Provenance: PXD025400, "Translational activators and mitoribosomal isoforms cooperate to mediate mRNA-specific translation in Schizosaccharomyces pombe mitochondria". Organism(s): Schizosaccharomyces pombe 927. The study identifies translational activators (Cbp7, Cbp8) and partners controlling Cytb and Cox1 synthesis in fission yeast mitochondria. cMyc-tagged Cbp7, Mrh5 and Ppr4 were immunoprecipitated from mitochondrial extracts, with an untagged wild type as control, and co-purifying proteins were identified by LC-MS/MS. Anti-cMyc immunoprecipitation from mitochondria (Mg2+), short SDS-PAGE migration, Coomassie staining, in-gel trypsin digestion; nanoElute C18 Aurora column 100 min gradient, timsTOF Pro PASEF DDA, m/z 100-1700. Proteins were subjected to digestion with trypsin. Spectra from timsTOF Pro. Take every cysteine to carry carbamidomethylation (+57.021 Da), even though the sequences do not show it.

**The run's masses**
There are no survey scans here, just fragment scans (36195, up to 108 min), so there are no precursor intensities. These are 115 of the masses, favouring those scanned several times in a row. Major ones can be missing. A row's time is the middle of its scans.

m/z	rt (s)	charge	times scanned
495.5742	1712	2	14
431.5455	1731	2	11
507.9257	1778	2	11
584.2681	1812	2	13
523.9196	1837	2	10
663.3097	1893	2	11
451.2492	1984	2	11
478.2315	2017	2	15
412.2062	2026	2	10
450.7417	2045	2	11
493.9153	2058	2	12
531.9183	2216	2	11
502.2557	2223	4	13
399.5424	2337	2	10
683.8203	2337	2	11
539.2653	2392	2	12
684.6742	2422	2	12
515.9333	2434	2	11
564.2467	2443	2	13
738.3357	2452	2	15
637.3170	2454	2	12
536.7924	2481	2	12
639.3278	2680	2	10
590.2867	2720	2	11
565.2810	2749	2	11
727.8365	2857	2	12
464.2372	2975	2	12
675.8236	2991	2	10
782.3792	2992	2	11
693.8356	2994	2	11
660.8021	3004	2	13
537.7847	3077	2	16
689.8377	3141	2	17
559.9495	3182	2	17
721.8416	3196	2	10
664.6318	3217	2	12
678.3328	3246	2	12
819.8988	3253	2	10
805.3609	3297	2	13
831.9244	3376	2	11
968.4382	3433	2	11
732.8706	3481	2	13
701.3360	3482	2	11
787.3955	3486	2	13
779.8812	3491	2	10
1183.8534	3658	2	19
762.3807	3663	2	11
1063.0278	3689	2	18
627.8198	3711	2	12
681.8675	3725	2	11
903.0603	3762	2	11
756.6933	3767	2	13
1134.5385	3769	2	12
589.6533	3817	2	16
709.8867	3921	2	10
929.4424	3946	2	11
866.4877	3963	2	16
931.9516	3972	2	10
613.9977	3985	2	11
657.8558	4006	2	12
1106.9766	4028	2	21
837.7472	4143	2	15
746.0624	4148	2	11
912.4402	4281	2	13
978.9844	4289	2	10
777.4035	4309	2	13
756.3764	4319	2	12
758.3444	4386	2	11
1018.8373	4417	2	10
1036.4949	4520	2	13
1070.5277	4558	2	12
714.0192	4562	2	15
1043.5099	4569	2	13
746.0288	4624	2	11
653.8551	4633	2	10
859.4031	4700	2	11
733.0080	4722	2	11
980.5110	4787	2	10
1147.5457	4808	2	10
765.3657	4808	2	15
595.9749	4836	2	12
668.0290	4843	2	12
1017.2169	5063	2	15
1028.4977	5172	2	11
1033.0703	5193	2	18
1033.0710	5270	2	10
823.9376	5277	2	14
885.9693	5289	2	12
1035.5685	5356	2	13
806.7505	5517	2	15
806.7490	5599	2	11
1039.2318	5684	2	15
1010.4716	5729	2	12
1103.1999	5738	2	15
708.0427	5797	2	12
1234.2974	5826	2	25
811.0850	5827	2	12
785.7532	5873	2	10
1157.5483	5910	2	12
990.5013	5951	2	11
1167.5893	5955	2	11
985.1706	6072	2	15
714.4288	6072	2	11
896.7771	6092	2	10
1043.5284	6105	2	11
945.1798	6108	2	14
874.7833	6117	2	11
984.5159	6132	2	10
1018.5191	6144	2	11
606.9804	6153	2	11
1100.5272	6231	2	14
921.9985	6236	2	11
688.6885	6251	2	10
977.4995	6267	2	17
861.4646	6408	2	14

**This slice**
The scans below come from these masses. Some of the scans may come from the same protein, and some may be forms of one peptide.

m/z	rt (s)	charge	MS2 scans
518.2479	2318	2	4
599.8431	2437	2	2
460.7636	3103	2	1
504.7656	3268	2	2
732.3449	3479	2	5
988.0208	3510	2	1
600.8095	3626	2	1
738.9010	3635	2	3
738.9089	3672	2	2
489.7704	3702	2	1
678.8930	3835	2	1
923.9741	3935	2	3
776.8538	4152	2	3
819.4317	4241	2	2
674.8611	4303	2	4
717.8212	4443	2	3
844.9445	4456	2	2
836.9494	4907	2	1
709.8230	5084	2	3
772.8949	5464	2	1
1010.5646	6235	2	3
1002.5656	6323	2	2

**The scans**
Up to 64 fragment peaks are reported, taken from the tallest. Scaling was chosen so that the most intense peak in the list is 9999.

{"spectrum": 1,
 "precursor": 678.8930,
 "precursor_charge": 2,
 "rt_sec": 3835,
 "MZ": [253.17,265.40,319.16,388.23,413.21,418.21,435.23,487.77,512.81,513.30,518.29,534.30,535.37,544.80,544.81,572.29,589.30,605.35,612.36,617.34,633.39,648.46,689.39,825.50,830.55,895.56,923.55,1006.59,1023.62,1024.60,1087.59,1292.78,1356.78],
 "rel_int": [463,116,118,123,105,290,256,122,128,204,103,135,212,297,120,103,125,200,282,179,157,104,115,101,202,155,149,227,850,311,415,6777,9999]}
Identified fragments: 253.17 is b2-17 | 418.21 is y3-17 | 435.23 is y3 | 534.30 is y4 | 617.34 is y5-64 | 1087.59 is y9 | 1356.78 is parent
Rank 1: LRPPVLM(ox)VPYR 0.90

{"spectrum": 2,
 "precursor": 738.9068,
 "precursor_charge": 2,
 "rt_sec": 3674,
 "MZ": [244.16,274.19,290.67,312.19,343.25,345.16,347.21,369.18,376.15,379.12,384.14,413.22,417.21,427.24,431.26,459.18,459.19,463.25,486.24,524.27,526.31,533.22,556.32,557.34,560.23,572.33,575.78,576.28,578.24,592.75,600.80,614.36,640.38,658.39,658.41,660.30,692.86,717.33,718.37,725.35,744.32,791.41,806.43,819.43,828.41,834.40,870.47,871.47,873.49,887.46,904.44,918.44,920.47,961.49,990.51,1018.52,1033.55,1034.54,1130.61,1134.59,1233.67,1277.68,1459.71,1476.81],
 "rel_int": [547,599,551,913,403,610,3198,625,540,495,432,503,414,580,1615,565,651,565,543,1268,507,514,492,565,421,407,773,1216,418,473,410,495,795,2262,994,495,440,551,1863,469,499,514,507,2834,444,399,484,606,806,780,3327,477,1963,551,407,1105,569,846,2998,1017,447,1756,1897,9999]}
Identified fragments: 244.16 is y2 | 312.19 is internal-PIT | 347.21 is b3 | 376.15 is internal-PDY | 427.24 is b4-17 | 524.27 is internal-PITPD | 557.34 is b5 | 640.38 is b6-18 | 658.39 is b6 | 819.43 is y7 | 870.47 is b8 | 920.47 is y8 | 1033.55 is b9 | 1130.61 is y10 | 1134.59 is b10 | 1233.67 is b11 | 1277.68 is y11 | 1476.81 is parent
Rank 1: KAFPITPDYTVPK 0.99

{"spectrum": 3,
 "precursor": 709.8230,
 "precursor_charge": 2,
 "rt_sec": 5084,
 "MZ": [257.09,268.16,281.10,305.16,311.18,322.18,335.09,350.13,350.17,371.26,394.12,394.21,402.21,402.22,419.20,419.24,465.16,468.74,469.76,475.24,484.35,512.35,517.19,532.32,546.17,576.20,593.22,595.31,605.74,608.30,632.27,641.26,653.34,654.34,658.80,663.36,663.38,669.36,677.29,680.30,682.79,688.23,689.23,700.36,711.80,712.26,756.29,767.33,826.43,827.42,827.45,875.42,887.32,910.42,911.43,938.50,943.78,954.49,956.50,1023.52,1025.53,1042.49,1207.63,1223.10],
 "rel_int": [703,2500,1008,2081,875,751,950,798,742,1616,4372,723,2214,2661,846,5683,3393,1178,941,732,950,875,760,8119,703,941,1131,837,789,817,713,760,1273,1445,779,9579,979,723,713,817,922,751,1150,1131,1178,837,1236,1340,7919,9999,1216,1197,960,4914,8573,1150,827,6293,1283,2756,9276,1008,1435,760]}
Identified fragments: 305.16 is y2-17 | 394.12 is b3 | 402.21 is y3-17 | 419.24 is y3 | 465.16 is b4 | 532.32 is y4 | 576.20 is b5-17 | 593.22 is b5 | 663.36 is y5 | 756.29 is b6 | 826.43 is y6 | 887.32 is b7 | 954.49 is y7 | 1025.53 is y8
Rank 1: DDYAQYMIPFR 0.99

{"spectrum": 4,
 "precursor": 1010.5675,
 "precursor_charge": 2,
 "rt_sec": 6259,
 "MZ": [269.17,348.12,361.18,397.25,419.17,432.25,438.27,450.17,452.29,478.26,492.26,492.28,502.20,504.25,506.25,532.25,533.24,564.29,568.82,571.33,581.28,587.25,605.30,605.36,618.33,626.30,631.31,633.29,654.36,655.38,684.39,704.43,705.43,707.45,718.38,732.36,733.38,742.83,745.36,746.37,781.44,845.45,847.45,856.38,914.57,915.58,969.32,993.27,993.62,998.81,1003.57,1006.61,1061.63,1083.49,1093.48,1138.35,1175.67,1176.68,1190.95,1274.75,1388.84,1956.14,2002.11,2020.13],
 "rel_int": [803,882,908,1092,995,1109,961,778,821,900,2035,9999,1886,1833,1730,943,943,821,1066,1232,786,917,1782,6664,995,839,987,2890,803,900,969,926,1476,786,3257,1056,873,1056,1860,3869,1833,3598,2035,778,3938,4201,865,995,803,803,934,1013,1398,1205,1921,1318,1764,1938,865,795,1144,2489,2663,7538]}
Identified fragments: 348.12 is internal-AM(ox)E | 361.18 is internal-VNF | 492.28 is y4 | 504.25 is b5 | 605.30 is a6 | 605.36 is y5 | 633.29 is b6 | 704.43 is y6 | 718.38 is a7 | 746.37 is b7 | 781.44 is b8-64 | 845.45 is b8 | 914.57 is y8 | 915.58 is y8 M+1 | 1061.63 is y9 | 1175.67 is y10 | 1176.68 is y10 M+1 | 1274.75 is y11
Rank 1: ITAAM(ox)ELVNFPIVLPFTK 0.99

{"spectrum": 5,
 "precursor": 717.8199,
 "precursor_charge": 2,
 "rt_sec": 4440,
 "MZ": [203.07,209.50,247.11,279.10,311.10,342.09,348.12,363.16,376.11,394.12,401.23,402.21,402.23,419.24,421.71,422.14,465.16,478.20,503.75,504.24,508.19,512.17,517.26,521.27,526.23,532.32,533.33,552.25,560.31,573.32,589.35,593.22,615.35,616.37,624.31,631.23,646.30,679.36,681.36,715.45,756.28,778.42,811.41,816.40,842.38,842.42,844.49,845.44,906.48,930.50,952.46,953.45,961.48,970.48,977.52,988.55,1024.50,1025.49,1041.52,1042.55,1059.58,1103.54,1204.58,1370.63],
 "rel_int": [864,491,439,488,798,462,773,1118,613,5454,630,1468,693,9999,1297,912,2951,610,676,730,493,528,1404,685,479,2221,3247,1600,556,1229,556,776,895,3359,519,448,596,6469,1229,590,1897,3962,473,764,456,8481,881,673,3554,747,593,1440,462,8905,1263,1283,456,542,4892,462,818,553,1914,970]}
Compared with scan 3, the neutral mass is about 15.99 Da heavier. The peaks in common include scan 3's b3, b4, b5, b6, y3 and y4. Shifted by that mass: that scan's y5 to 679.36, y6 to 842.42, y7 to 970.48, y8 to 1041.52.
Identified fragments: 203.07 is a2 | 279.10 is internal-DY | 311.10 is internal-YM(ox) | 363.16 is internal-YAQ | 376.11 is b3-18 | 394.12 is b3 | 401.23 is y3-18 | 402.21 is y3-17 | 419.24 is y3 | 421.71 is y6^2 | 465.16 is b4 | 478.20 is internal-DYAQ | 521.27 is y8^2 | 526.23 is internal-YAQY | 532.32 is y4 | 593.22 is b5 | 679.36 is y5 | 756.28 is b6 | 778.42 is y6-64 | 842.42 is y6 | 906.48 is y7-64 | 953.45 is y7-17 | 970.48 is y7 | 977.52 is y8-64 | 1024.50 is y8-17 | 1025.49 is y8-17 M+1 | 1041.52 is y8 | 1204.58 is y9
Rank 1: DDYAQYM(ox)IPFR 0.99

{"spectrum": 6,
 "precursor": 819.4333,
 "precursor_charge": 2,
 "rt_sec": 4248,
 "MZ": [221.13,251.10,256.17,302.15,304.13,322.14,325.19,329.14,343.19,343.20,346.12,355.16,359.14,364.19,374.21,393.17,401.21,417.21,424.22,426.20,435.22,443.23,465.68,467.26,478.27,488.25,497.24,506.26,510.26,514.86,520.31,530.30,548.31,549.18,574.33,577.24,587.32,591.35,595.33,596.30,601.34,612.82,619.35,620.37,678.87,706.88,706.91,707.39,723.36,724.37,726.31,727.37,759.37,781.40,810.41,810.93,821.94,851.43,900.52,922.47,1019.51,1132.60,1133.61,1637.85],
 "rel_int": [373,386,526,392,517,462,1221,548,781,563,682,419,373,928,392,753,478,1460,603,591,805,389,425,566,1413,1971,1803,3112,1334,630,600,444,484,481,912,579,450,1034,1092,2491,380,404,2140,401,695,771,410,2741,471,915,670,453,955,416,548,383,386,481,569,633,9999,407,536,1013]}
Identified fragments: 251.10 is internal-SY | 256.17 is b3 | 304.13 is internal-ASY-18 | 322.14 is internal-ASY | 325.19 is b4-18 | 343.20 is b4 | 364.19 is internal-SYL | 417.21 is y7-18^2 | 424.22 is y3 | 426.20 is internal-PAQE | 435.22 is internal-LASY | 488.25 is b5-18 | 497.24 is internal-PAQEA | 506.26 is b5 | 510.26 is y9^2 | 591.35 is a6 | 596.30 is internal-PAQEAV | 601.34 is b6-18 | 619.35 is b6 | 723.36 is y6 | 727.37 is y13^2 | 851.43 is y7 | 922.47 is y8 | 1019.51 is y9 | 1132.60 is y10 | 1133.61 is y10 M+1 | 1637.85 is parent
Rank 1: ALASYLPAQEAVYNK 0.99

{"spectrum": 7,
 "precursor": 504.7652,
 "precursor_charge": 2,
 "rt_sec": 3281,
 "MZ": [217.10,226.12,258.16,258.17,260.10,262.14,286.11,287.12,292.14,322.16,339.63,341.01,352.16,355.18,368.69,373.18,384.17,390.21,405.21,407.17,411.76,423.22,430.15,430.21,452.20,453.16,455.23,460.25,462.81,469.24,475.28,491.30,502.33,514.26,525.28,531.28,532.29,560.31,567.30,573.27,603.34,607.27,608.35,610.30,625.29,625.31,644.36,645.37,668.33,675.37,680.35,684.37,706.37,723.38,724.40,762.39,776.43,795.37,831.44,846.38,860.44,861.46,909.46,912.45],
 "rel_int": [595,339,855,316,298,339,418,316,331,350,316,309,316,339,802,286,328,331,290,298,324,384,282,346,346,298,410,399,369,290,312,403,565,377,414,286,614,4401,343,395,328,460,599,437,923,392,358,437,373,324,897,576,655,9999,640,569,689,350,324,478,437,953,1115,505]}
Identified fragments: 258.16 is a2 | 373.18 is y3-17 | 390.21 is y3 | 455.23 is y7^2 | 560.31 is y5 | 723.38 is y6 | 909.46 is y7
Rank 1: VWYGIQSR 0.90

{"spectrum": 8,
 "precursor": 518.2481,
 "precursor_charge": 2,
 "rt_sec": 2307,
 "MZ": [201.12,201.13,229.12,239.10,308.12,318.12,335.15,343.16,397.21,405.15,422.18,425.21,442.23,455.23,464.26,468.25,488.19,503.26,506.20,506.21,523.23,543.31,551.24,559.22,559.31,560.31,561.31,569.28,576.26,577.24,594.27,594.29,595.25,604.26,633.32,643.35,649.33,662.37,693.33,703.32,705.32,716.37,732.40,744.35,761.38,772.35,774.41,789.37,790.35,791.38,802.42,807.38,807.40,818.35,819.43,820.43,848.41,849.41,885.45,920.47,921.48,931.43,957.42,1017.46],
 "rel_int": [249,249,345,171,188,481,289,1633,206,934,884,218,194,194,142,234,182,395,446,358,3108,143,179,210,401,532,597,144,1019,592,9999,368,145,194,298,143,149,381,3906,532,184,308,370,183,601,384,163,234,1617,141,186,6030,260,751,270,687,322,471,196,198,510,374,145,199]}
Identified fragments: 201.12 is a2 | 229.12 is b2 | 318.12 is y2-17 | 335.15 is y2 | 343.16 is b3 | 405.15 is y3-17 | 422.18 is y3 | 425.21 is b4-17 | 442.23 is b4 | 506.20 is y4-17 | 523.23 is y4 | 576.26 is y5-18 | 577.24 is y5-17 | 594.27 is y5 | 693.33 is y6 | 789.37 is y7-18 | 790.35 is y7-17 | 807.38 is y7 | 920.47 is y8
Rank 1: DINVATSCR 0.99

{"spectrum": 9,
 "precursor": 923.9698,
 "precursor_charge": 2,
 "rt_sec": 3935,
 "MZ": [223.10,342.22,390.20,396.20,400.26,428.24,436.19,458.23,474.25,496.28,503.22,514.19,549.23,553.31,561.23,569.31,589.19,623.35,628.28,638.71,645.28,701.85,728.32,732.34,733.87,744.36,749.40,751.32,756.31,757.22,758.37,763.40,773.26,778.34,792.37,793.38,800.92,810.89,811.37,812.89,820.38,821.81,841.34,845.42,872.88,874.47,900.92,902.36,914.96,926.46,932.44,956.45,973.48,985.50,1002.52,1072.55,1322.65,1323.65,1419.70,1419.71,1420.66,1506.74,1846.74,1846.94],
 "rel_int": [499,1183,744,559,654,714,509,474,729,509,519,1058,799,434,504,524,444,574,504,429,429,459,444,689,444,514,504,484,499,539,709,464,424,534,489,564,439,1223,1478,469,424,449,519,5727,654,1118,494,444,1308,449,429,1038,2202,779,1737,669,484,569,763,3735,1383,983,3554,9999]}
Identified fragments: 390.20 is y4 | 400.26 is a4 | 428.24 is b4 | 701.85 is y13-17^2 | 758.37 is b7-17 | 810.89 is y15^2 | 845.42 is y8 | 874.47 is b8 | 914.96 is parent-18^2 | 956.45 is y9-17 | 973.48 is y9 | 985.50 is b9-17 | 1002.52 is b9 | 1072.55 is y10 | 1322.65 is y12 | 1323.65 is y12 M+1 | 1419.70 is y13 | 1506.74 is y14 | 1846.94 is parent
Rank 1: ILNSPSYVQPCVVDAGK 0.99

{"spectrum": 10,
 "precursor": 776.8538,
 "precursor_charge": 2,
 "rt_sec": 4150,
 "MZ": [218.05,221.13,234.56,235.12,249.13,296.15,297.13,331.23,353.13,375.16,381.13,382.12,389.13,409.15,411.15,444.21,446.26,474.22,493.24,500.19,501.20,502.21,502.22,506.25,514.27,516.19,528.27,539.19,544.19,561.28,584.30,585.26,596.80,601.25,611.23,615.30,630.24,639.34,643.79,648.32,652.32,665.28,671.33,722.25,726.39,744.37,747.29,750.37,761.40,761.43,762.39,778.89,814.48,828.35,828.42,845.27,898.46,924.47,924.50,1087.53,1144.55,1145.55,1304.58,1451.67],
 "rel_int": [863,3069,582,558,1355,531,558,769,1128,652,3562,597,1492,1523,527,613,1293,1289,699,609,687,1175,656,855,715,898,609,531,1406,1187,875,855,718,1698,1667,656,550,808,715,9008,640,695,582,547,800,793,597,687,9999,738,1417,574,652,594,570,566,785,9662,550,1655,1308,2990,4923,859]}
Identified fragments: 221.13 is a2 | 249.13 is b2 | 331.23 is y3 | 381.13 is internal-CGY | 389.13 is internal-SDDA | 409.15 is b3 | 446.26 is y4 | 544.19 is internal-CGYY | 561.28 is y5 | 611.23 is b5-18 | 643.79 is y11-18^2 | 648.32 is y6 | 744.37 is y7-17 | 761.40 is y7 | 924.47 is y8 | 1087.53 is y9 | 1144.55 is y10 | 1304.58 is y11 | 1451.67 is y12
Rank 1: TFCGYYISDDAIK 0.99

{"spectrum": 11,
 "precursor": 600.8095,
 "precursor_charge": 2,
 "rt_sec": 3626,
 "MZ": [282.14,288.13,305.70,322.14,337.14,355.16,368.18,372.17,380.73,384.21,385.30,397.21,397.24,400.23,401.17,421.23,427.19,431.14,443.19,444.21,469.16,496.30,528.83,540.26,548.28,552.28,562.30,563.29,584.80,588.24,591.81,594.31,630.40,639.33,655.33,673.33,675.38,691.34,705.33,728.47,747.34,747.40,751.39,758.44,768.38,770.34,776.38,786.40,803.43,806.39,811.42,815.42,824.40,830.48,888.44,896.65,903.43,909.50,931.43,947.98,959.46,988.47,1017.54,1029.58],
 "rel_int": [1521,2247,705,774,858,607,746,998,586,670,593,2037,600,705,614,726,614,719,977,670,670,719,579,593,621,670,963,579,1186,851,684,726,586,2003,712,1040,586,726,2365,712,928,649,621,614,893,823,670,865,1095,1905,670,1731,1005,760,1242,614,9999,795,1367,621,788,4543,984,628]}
Identified fragments: 397.21 is y3 | 591.81 is parent-18^2 | 639.33 is y5 | 675.38 is b6 | 768.38 is y6 | 786.40 is b7-18 | 931.43 is y7 | 988.47 is y8
Rank 1: VLGYEIEYSK 0.99

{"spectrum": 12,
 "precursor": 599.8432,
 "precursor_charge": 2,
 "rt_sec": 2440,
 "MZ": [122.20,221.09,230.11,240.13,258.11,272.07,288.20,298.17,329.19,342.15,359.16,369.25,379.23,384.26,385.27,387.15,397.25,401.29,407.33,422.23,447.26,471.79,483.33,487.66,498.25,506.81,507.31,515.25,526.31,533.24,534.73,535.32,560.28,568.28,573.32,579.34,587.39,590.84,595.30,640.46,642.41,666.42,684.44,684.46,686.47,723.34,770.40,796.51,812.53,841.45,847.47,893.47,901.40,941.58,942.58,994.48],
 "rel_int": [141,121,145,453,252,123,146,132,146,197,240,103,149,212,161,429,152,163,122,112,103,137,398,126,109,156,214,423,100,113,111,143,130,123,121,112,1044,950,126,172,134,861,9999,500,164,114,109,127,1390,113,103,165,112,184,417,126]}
Identified fragments: 230.11 is a3 | 258.11 is b3 | 288.20 is y2 | 384.26 is y3-17 | 387.15 is b4 | 397.25 is internal-PSVL | 401.29 is y3 | 483.33 is y4-17 | 506.81 is y9^2 | 515.25 is b5 | 526.31 is y10-18^2 | 535.32 is y10^2 | 587.39 is y5 | 590.84 is parent-18^2 | 684.44 is y6 | 812.53 is y7 | 893.47 is b9-18 | 941.58 is y8
Rank 1: EGAEKPSVLIR 0.99

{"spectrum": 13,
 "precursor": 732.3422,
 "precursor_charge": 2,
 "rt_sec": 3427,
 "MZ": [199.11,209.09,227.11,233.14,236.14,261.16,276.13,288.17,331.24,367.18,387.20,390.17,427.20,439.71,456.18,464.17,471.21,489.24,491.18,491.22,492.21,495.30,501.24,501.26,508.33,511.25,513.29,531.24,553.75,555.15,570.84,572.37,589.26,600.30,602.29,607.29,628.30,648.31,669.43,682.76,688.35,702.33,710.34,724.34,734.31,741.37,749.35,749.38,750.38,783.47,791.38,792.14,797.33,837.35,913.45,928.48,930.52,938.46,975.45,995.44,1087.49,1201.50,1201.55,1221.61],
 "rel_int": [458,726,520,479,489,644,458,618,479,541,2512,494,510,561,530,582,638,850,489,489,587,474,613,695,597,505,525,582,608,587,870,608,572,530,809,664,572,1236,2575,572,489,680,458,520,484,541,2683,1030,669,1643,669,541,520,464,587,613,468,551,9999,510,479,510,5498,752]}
Identified fragments: 387.20 is y3 | 390.17 is internal-YPE | 489.24 is b4 | 501.24 is y4 | 589.26 is internal-PETFN | 648.31 is y5 | 749.35 is y6 | 975.45 is y8 | 1087.49 is y9-17 | 1201.55 is y10
Rank 1: VYPEPETFNPDR 0.99

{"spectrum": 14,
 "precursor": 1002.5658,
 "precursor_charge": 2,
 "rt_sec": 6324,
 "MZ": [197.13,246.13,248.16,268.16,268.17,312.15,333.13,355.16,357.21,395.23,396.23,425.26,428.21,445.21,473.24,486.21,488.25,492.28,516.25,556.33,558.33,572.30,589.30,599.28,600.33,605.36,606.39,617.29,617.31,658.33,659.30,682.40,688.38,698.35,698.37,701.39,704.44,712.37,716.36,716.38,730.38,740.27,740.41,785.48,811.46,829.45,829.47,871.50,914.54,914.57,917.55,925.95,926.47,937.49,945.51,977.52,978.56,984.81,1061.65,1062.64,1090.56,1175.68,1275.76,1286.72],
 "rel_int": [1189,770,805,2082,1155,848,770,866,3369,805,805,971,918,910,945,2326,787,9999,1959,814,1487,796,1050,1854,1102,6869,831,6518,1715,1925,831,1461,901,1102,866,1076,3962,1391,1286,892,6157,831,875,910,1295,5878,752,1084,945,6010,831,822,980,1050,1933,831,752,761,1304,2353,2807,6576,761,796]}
Against scan 4, this peptide measures about 16.00 Da lighter. Recurring here: scan 4's y4, y5, y6, y8, y9 and y10. Moved by the same mass: scan 4's b5 to 488.25, b6 to 617.29, b7 to 730.38, b8 to 829.45.
Identified fragments: 197.13 is b2-18 | 248.16 is y2 | 268.16 is b3-18 | 357.21 is b4 | 395.23 is y3 | 445.21 is internal-AMEL | 473.24 is internal-MELV | 488.25 is b5 | 492.28 is y4 | 589.30 is a6 | 599.28 is b6-18 | 605.36 is y5 | 617.29 is b6 | 704.44 is y6 | 712.37 is b7-18 | 730.38 is b7 | 829.45 is b8 | 914.57 is y8 | 926.47 is b9-17 | 1061.65 is y9 | 1090.56 is b10 | 1175.68 is y10
Rank 1: ITAAMELVNFPIVLPFTK 0.99

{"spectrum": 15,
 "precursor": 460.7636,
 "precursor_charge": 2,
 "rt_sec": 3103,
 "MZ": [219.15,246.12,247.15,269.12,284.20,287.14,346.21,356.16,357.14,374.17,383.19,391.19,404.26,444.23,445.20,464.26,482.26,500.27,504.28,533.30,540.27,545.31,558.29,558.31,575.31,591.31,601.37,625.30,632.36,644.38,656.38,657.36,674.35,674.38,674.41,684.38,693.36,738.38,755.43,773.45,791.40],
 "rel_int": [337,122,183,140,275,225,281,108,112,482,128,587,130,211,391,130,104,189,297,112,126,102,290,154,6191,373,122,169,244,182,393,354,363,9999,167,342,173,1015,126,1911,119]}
Identified fragments: 219.15 is a2 | 247.15 is b2 | 284.20 is internal-VIA | 287.14 is y2-17 | 346.21 is b3 | 374.17 is y3-17 | 391.19 is y3 | 445.20 is y4-17 | 558.29 is y5-17 | 575.31 is y5 | 656.38 is y6-18 | 657.36 is y6-17 | 674.38 is y6 | 755.43 is y7-18 | 773.45 is y7
Rank 1: FVVIASER 0.99

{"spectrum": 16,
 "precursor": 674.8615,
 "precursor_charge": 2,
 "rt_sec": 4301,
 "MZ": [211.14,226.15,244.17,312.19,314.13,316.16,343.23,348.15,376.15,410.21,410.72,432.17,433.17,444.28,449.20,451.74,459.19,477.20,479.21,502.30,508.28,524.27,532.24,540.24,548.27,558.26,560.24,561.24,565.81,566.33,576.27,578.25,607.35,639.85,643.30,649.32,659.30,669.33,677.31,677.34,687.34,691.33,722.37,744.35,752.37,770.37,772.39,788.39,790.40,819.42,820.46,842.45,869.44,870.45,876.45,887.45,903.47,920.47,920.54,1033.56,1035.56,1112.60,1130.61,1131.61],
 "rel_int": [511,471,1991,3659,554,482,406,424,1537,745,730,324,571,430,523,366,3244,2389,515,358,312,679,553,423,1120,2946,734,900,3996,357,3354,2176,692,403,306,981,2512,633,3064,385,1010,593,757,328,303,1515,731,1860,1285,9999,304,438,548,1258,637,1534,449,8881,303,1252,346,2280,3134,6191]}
Compared with scan 2, the neutral mass is about 128.09 Da lighter. The peaks in common include that scan's y2, y7, y8 and y10.
Identified fragments: 226.15 is y2-18 | 244.17 is y2 | 312.19 is internal-PIT | 316.16 is b3 | 343.23 is y3 | 376.15 is internal-PDY | 410.21 is y7^2 | 444.28 is y4 | 451.74 is y8-18^2 | 477.20 is internal-TPDY | 479.21 is internal-DYTV | 508.28 is y9-18^2 | 524.27 is internal-PITPD | 565.81 is y10^2 | 576.27 is internal-PDYTV | 607.35 is y5 | 687.34 is internal-PITPDY | 722.37 is y6 | 819.42 is y7 | 887.45 is b8-18 | 920.47 is y8 | 1033.56 is y9 | 1112.60 is y10-18 | 1130.61 is y10
Rank 1: AFPITPDYTVPK 0.99

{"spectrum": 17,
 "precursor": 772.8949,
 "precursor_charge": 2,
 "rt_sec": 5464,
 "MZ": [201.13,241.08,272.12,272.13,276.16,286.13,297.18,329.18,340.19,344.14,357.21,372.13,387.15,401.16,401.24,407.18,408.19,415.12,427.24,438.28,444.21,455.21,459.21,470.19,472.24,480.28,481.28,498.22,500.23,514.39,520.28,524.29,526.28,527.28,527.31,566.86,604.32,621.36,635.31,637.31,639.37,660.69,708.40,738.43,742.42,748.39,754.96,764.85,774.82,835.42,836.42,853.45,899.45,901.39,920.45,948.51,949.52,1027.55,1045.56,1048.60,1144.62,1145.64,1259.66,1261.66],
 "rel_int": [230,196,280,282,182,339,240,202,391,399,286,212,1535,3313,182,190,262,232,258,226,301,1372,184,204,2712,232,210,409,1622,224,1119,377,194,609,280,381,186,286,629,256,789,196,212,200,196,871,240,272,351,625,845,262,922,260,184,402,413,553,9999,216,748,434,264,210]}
Identified fragments: 276.16 is y2 | 344.14 is internal-DID | 401.16 is b4 | 472.24 is a5 | 500.23 is b5 | 520.28 is y4 | 526.28 is internal-PLSLD | 635.31 is y5 | 639.37 is internal-PLSLDL | 748.39 is y6 | 835.42 is y7 | 948.51 is y8 | 949.52 is y8 M+1 | 1027.55 is y9-18 | 1045.56 is y9 | 1144.62 is y10 | 1259.66 is y11
Rank 1: GDIDVPLSLDLMEK 0.99

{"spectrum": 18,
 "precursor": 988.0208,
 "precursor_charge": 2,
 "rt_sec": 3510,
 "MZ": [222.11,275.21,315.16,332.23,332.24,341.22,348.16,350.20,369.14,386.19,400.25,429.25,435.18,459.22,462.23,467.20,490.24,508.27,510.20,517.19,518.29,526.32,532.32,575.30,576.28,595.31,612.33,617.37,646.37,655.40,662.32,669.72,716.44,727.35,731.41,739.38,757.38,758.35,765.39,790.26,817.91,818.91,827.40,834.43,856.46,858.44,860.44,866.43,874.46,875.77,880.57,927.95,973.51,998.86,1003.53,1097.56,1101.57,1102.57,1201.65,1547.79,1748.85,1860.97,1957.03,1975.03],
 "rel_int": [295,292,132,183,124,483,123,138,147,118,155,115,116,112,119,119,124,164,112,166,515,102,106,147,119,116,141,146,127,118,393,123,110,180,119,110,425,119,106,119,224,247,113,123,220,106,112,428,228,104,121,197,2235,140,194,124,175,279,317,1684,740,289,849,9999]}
Relative to scan 9, the neutral mass is about 128.10 Da heavier. Shared peaks include scan 9's b8. Shifted by that mass: scan 9's y4 to 518.29 (y5 here), y8 to 973.51 (y9 here), y9 to 1101.57 (y10 here), y13 to 1547.79 (y14 here).
Identified fragments: 275.21 is y2 | 315.16 is internal-LNS | 332.23 is y3 | 341.22 is b3 | 435.18 is internal-SPSY | 508.27 is b5-17 | 518.29 is y5 | 595.31 is b6-17 | 612.33 is b6 | 617.37 is y6 | 716.44 is y7 | 757.38 is b7-18 | 765.39 is y14-18^2 | 817.91 is y15^2 | 856.46 is b8-18 | 858.44 is y8-18 | 866.43 is y16-17^2 | 874.46 is b8 | 973.51 is y9 | 1101.57 is y10 | 1547.79 is y14 | 1748.85 is y16 | 1975.03 is parent
Rank 1: ILNSPSYVQPCVVDAGKK 0.99

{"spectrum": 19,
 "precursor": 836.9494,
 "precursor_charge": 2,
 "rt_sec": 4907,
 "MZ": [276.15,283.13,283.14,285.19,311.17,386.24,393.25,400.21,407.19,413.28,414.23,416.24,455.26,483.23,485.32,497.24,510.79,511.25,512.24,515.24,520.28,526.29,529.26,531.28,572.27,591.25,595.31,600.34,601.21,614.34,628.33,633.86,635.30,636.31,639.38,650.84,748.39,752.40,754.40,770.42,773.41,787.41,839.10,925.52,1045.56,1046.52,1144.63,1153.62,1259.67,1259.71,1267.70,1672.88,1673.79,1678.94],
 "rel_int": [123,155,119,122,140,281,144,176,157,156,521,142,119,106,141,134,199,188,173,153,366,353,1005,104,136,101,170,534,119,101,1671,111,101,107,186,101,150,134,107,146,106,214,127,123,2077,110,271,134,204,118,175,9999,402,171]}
Compared with scan 17, the neutral mass is about 128.11 Da heavier. The peaks in common include that scan's y2, y4, y5, y6, y9, y10 and y11. Moved by the same mass: that scan's b5 to 628.33 (b6 here).
Identified fragments: 276.15 is y2 | 283.14 is b3-18 | 386.24 is a4 | 407.19 is y3 | 414.23 is b4 | 510.79 is b10-18^2 | 511.25 is b5-18 | 512.24 is b5-17 | 520.28 is y4 | 529.26 is b5 | 600.34 is a6 | 628.33 is b6 | 633.86 is b12^2 | 635.30 is y5 | 748.39 is y6 | 1045.56 is y9 | 1144.63 is y10 | 1153.62 is b11 | 1259.67 is y11 | 1672.88 is parent
Rank 1: KGDIDVPLSLDLMEK 0.99

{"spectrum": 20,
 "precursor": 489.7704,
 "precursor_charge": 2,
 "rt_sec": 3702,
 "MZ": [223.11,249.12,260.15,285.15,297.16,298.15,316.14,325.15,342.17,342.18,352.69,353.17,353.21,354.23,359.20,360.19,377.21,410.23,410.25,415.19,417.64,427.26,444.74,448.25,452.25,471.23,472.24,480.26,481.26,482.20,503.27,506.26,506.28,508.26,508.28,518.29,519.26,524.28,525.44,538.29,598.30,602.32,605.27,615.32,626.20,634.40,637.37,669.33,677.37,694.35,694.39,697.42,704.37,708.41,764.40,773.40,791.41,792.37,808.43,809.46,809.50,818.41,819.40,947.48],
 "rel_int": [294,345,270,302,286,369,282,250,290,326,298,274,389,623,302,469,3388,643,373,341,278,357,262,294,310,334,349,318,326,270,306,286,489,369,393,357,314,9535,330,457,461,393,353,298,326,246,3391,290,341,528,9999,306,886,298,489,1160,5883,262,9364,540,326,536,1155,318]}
Identified fragments: 285.15 is b3 | 325.15 is b4-17 | 342.18 is b4 | 359.20 is y3-18 | 360.19 is y3-17 | 377.21 is y3 | 481.26 is parent-17^2 | 506.28 is y4-18 | 524.28 is y4 | 602.32 is b6 | 637.37 is y5 | 677.37 is y6-17 | 694.39 is y6 | 791.41 is y7-17 | 808.43 is y7
Rank 1: GLNGLFTTR 0.99

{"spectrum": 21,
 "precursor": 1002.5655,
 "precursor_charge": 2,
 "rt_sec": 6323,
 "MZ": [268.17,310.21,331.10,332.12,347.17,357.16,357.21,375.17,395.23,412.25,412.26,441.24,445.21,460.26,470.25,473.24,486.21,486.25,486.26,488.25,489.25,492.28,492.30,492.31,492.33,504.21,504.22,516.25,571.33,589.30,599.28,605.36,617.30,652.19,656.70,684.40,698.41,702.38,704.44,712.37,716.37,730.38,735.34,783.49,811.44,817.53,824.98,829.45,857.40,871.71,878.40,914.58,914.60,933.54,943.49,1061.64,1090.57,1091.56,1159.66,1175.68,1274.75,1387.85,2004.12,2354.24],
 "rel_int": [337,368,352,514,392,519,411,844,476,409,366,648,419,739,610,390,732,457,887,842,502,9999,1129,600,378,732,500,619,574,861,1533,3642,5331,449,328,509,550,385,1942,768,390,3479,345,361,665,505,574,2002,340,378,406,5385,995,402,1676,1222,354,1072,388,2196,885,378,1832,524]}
Same precursor as scan 14 and at about the same time. Shared peaks include that scan's b10, y3, y4, y5, y6, y8, y9 and y10.
Identified fragments: 268.17 is b3-18 | 310.21 is internal-PIV | 332.12 is internal-AME | 357.21 is b4 | 375.17 is internal-TAAM | 395.23 is y3 | 445.21 is internal-AMEL | 460.26 is a5 | 470.25 is b5-18 | 488.25 is b5 | 492.28 is y4 | 589.30 is a6 | 599.28 is b6-18 | 605.36 is y5 | 617.30 is b6 | 702.38 is a7 | 704.44 is y6 | 712.37 is b7-18 | 730.38 is b7 | 811.44 is b8-18 | 817.53 is y7 | 829.45 is b8 | 914.58 is y8 | 943.49 is b9 | 1061.64 is y9 | 1090.57 is b10 | 1175.68 is y10 | 1274.75 is y11 | 1387.85 is y12 | 2004.12 is parent
Rank 1: ITAAMELVNFPIVLPFTK 0.99

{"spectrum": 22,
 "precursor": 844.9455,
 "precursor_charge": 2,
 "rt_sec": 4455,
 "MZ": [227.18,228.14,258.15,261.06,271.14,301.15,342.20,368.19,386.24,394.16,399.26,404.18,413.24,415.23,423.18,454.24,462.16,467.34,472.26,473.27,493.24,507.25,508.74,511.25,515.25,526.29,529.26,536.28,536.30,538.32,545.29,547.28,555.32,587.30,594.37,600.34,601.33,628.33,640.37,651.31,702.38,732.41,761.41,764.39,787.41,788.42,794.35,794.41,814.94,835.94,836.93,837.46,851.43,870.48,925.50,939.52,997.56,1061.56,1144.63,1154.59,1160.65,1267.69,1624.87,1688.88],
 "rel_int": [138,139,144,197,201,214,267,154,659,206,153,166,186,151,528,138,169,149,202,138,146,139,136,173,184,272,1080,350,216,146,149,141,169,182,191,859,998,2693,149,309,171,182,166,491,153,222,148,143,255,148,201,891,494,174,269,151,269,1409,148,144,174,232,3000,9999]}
Compared with scan 19, the neutral mass is about 15.99 Da heavier. The peaks in common include scan 19's b5 and b6. Moved by the same mass: that scan's y3 to 423.18, y4 to 536.28, y5 to 651.31, y6 to 764.39, y9 to 1061.56.
Identified fragments: 258.15 is y2-18 | 301.15 is b3 | 423.18 is y3 | 454.24 is b9-18^2 | 511.25 is b5-18 | 526.29 is internal-PLSLD | 529.26 is b5 | 536.28 is y4 | 600.34 is a6 | 628.33 is b6 | 651.31 is y5 | 764.39 is y6 | 835.94 is parent-18^2 | 851.43 is y7 | 925.50 is b9 | 997.56 is y9-64 | 1061.56 is y9 | 1160.65 is y10 | 1688.88 is parent
Rank 1: KGDIDVPLSLDLM(ox)EK 0.99

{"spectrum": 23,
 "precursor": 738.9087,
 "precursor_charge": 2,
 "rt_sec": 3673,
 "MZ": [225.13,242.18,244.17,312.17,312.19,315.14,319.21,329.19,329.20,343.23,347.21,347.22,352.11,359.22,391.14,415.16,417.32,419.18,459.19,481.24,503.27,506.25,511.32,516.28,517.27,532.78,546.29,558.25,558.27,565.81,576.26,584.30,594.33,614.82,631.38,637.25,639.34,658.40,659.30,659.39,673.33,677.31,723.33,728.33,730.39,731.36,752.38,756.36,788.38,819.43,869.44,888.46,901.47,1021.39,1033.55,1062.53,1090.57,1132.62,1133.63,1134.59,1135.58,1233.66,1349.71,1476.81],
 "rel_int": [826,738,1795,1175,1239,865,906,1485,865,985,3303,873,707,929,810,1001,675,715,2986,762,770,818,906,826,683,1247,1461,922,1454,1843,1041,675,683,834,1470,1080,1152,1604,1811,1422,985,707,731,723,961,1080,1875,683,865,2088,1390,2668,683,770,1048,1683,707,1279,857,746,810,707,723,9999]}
The same precursor as scan 2 and at about the same time. The peaks in common include scan 2's b3, b6, b9, b10, b11, y2 and y7.
Identified fragments: 244.17 is y2 | 319.21 is a3 | 329.20 is b3-18 | 343.23 is y3 | 347.21 is b3 | 517.27 is b9^2 | 565.81 is y10^2 | 639.34 is y11^2 | 658.40 is b6 | 730.39 is parent-17^2 | 819.43 is y7 | 1033.55 is b9 | 1134.59 is b10 | 1135.58 is b10 M+1 | 1233.66 is b11 | 1476.81 is parent
Rank 1: KAFPITPDYTVPK 0.99

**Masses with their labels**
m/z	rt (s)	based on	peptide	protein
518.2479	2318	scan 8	DINVATSCR	erg5
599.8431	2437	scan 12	EGAEKPSVLIR	erg5
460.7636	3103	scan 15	FVVIASER	erg5
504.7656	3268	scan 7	VWYGIQSR	erg5
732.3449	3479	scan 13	VYPEPETFNPDR	erg5
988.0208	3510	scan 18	ILNSPSYVQPCVVDAGKK	erg5
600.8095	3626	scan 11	VLGYEIEYSK	erg5
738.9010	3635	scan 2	KAFPITPDYTVPK	erg5
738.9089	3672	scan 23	KAFPITPDYTVPK	erg5
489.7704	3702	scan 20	GLNGLFTTR	erg5
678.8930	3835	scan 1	LRPPVLM(ox)VPYR	erg5
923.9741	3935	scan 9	ILNSPSYVQPCVVDAGK	erg5
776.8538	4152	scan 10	TFCGYYISDDAIK	erg5
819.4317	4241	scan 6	ALASYLPAQEAVYNK	erg5
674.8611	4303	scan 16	AFPITPDYTVPK	erg5
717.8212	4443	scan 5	DDYAQYM(ox)IPFR	erg5
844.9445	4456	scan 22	KGDIDVPLSLDLM(ox)EK	erg5
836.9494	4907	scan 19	KGDIDVPLSLDLMEK	erg5
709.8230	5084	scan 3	DDYAQYMIPFR	erg5
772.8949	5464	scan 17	GDIDVPLSLDLMEK	erg5
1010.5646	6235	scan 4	ITAAM(ox)ELVNFPIVLPFTK	erg5
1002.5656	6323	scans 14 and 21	ITAAMELVNFPIVLPFTK	erg5

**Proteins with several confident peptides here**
- Scans 1, 2, 3, 4, 5, 6, 7, 8, 9, 10, 11, 12, 13, 14, 15, 16, 17, 18, 19, 20, 21, 22 and 23: 18 peptides of C-22 sterol desaturase ERG5 (erg5, O13820). These scans cover residues 19-28, 96-103, 109-126, 147-170, 181-213, 222-247, 294-304, 356-370, 384-394, 397-409 and 426-437 of its 543 residues.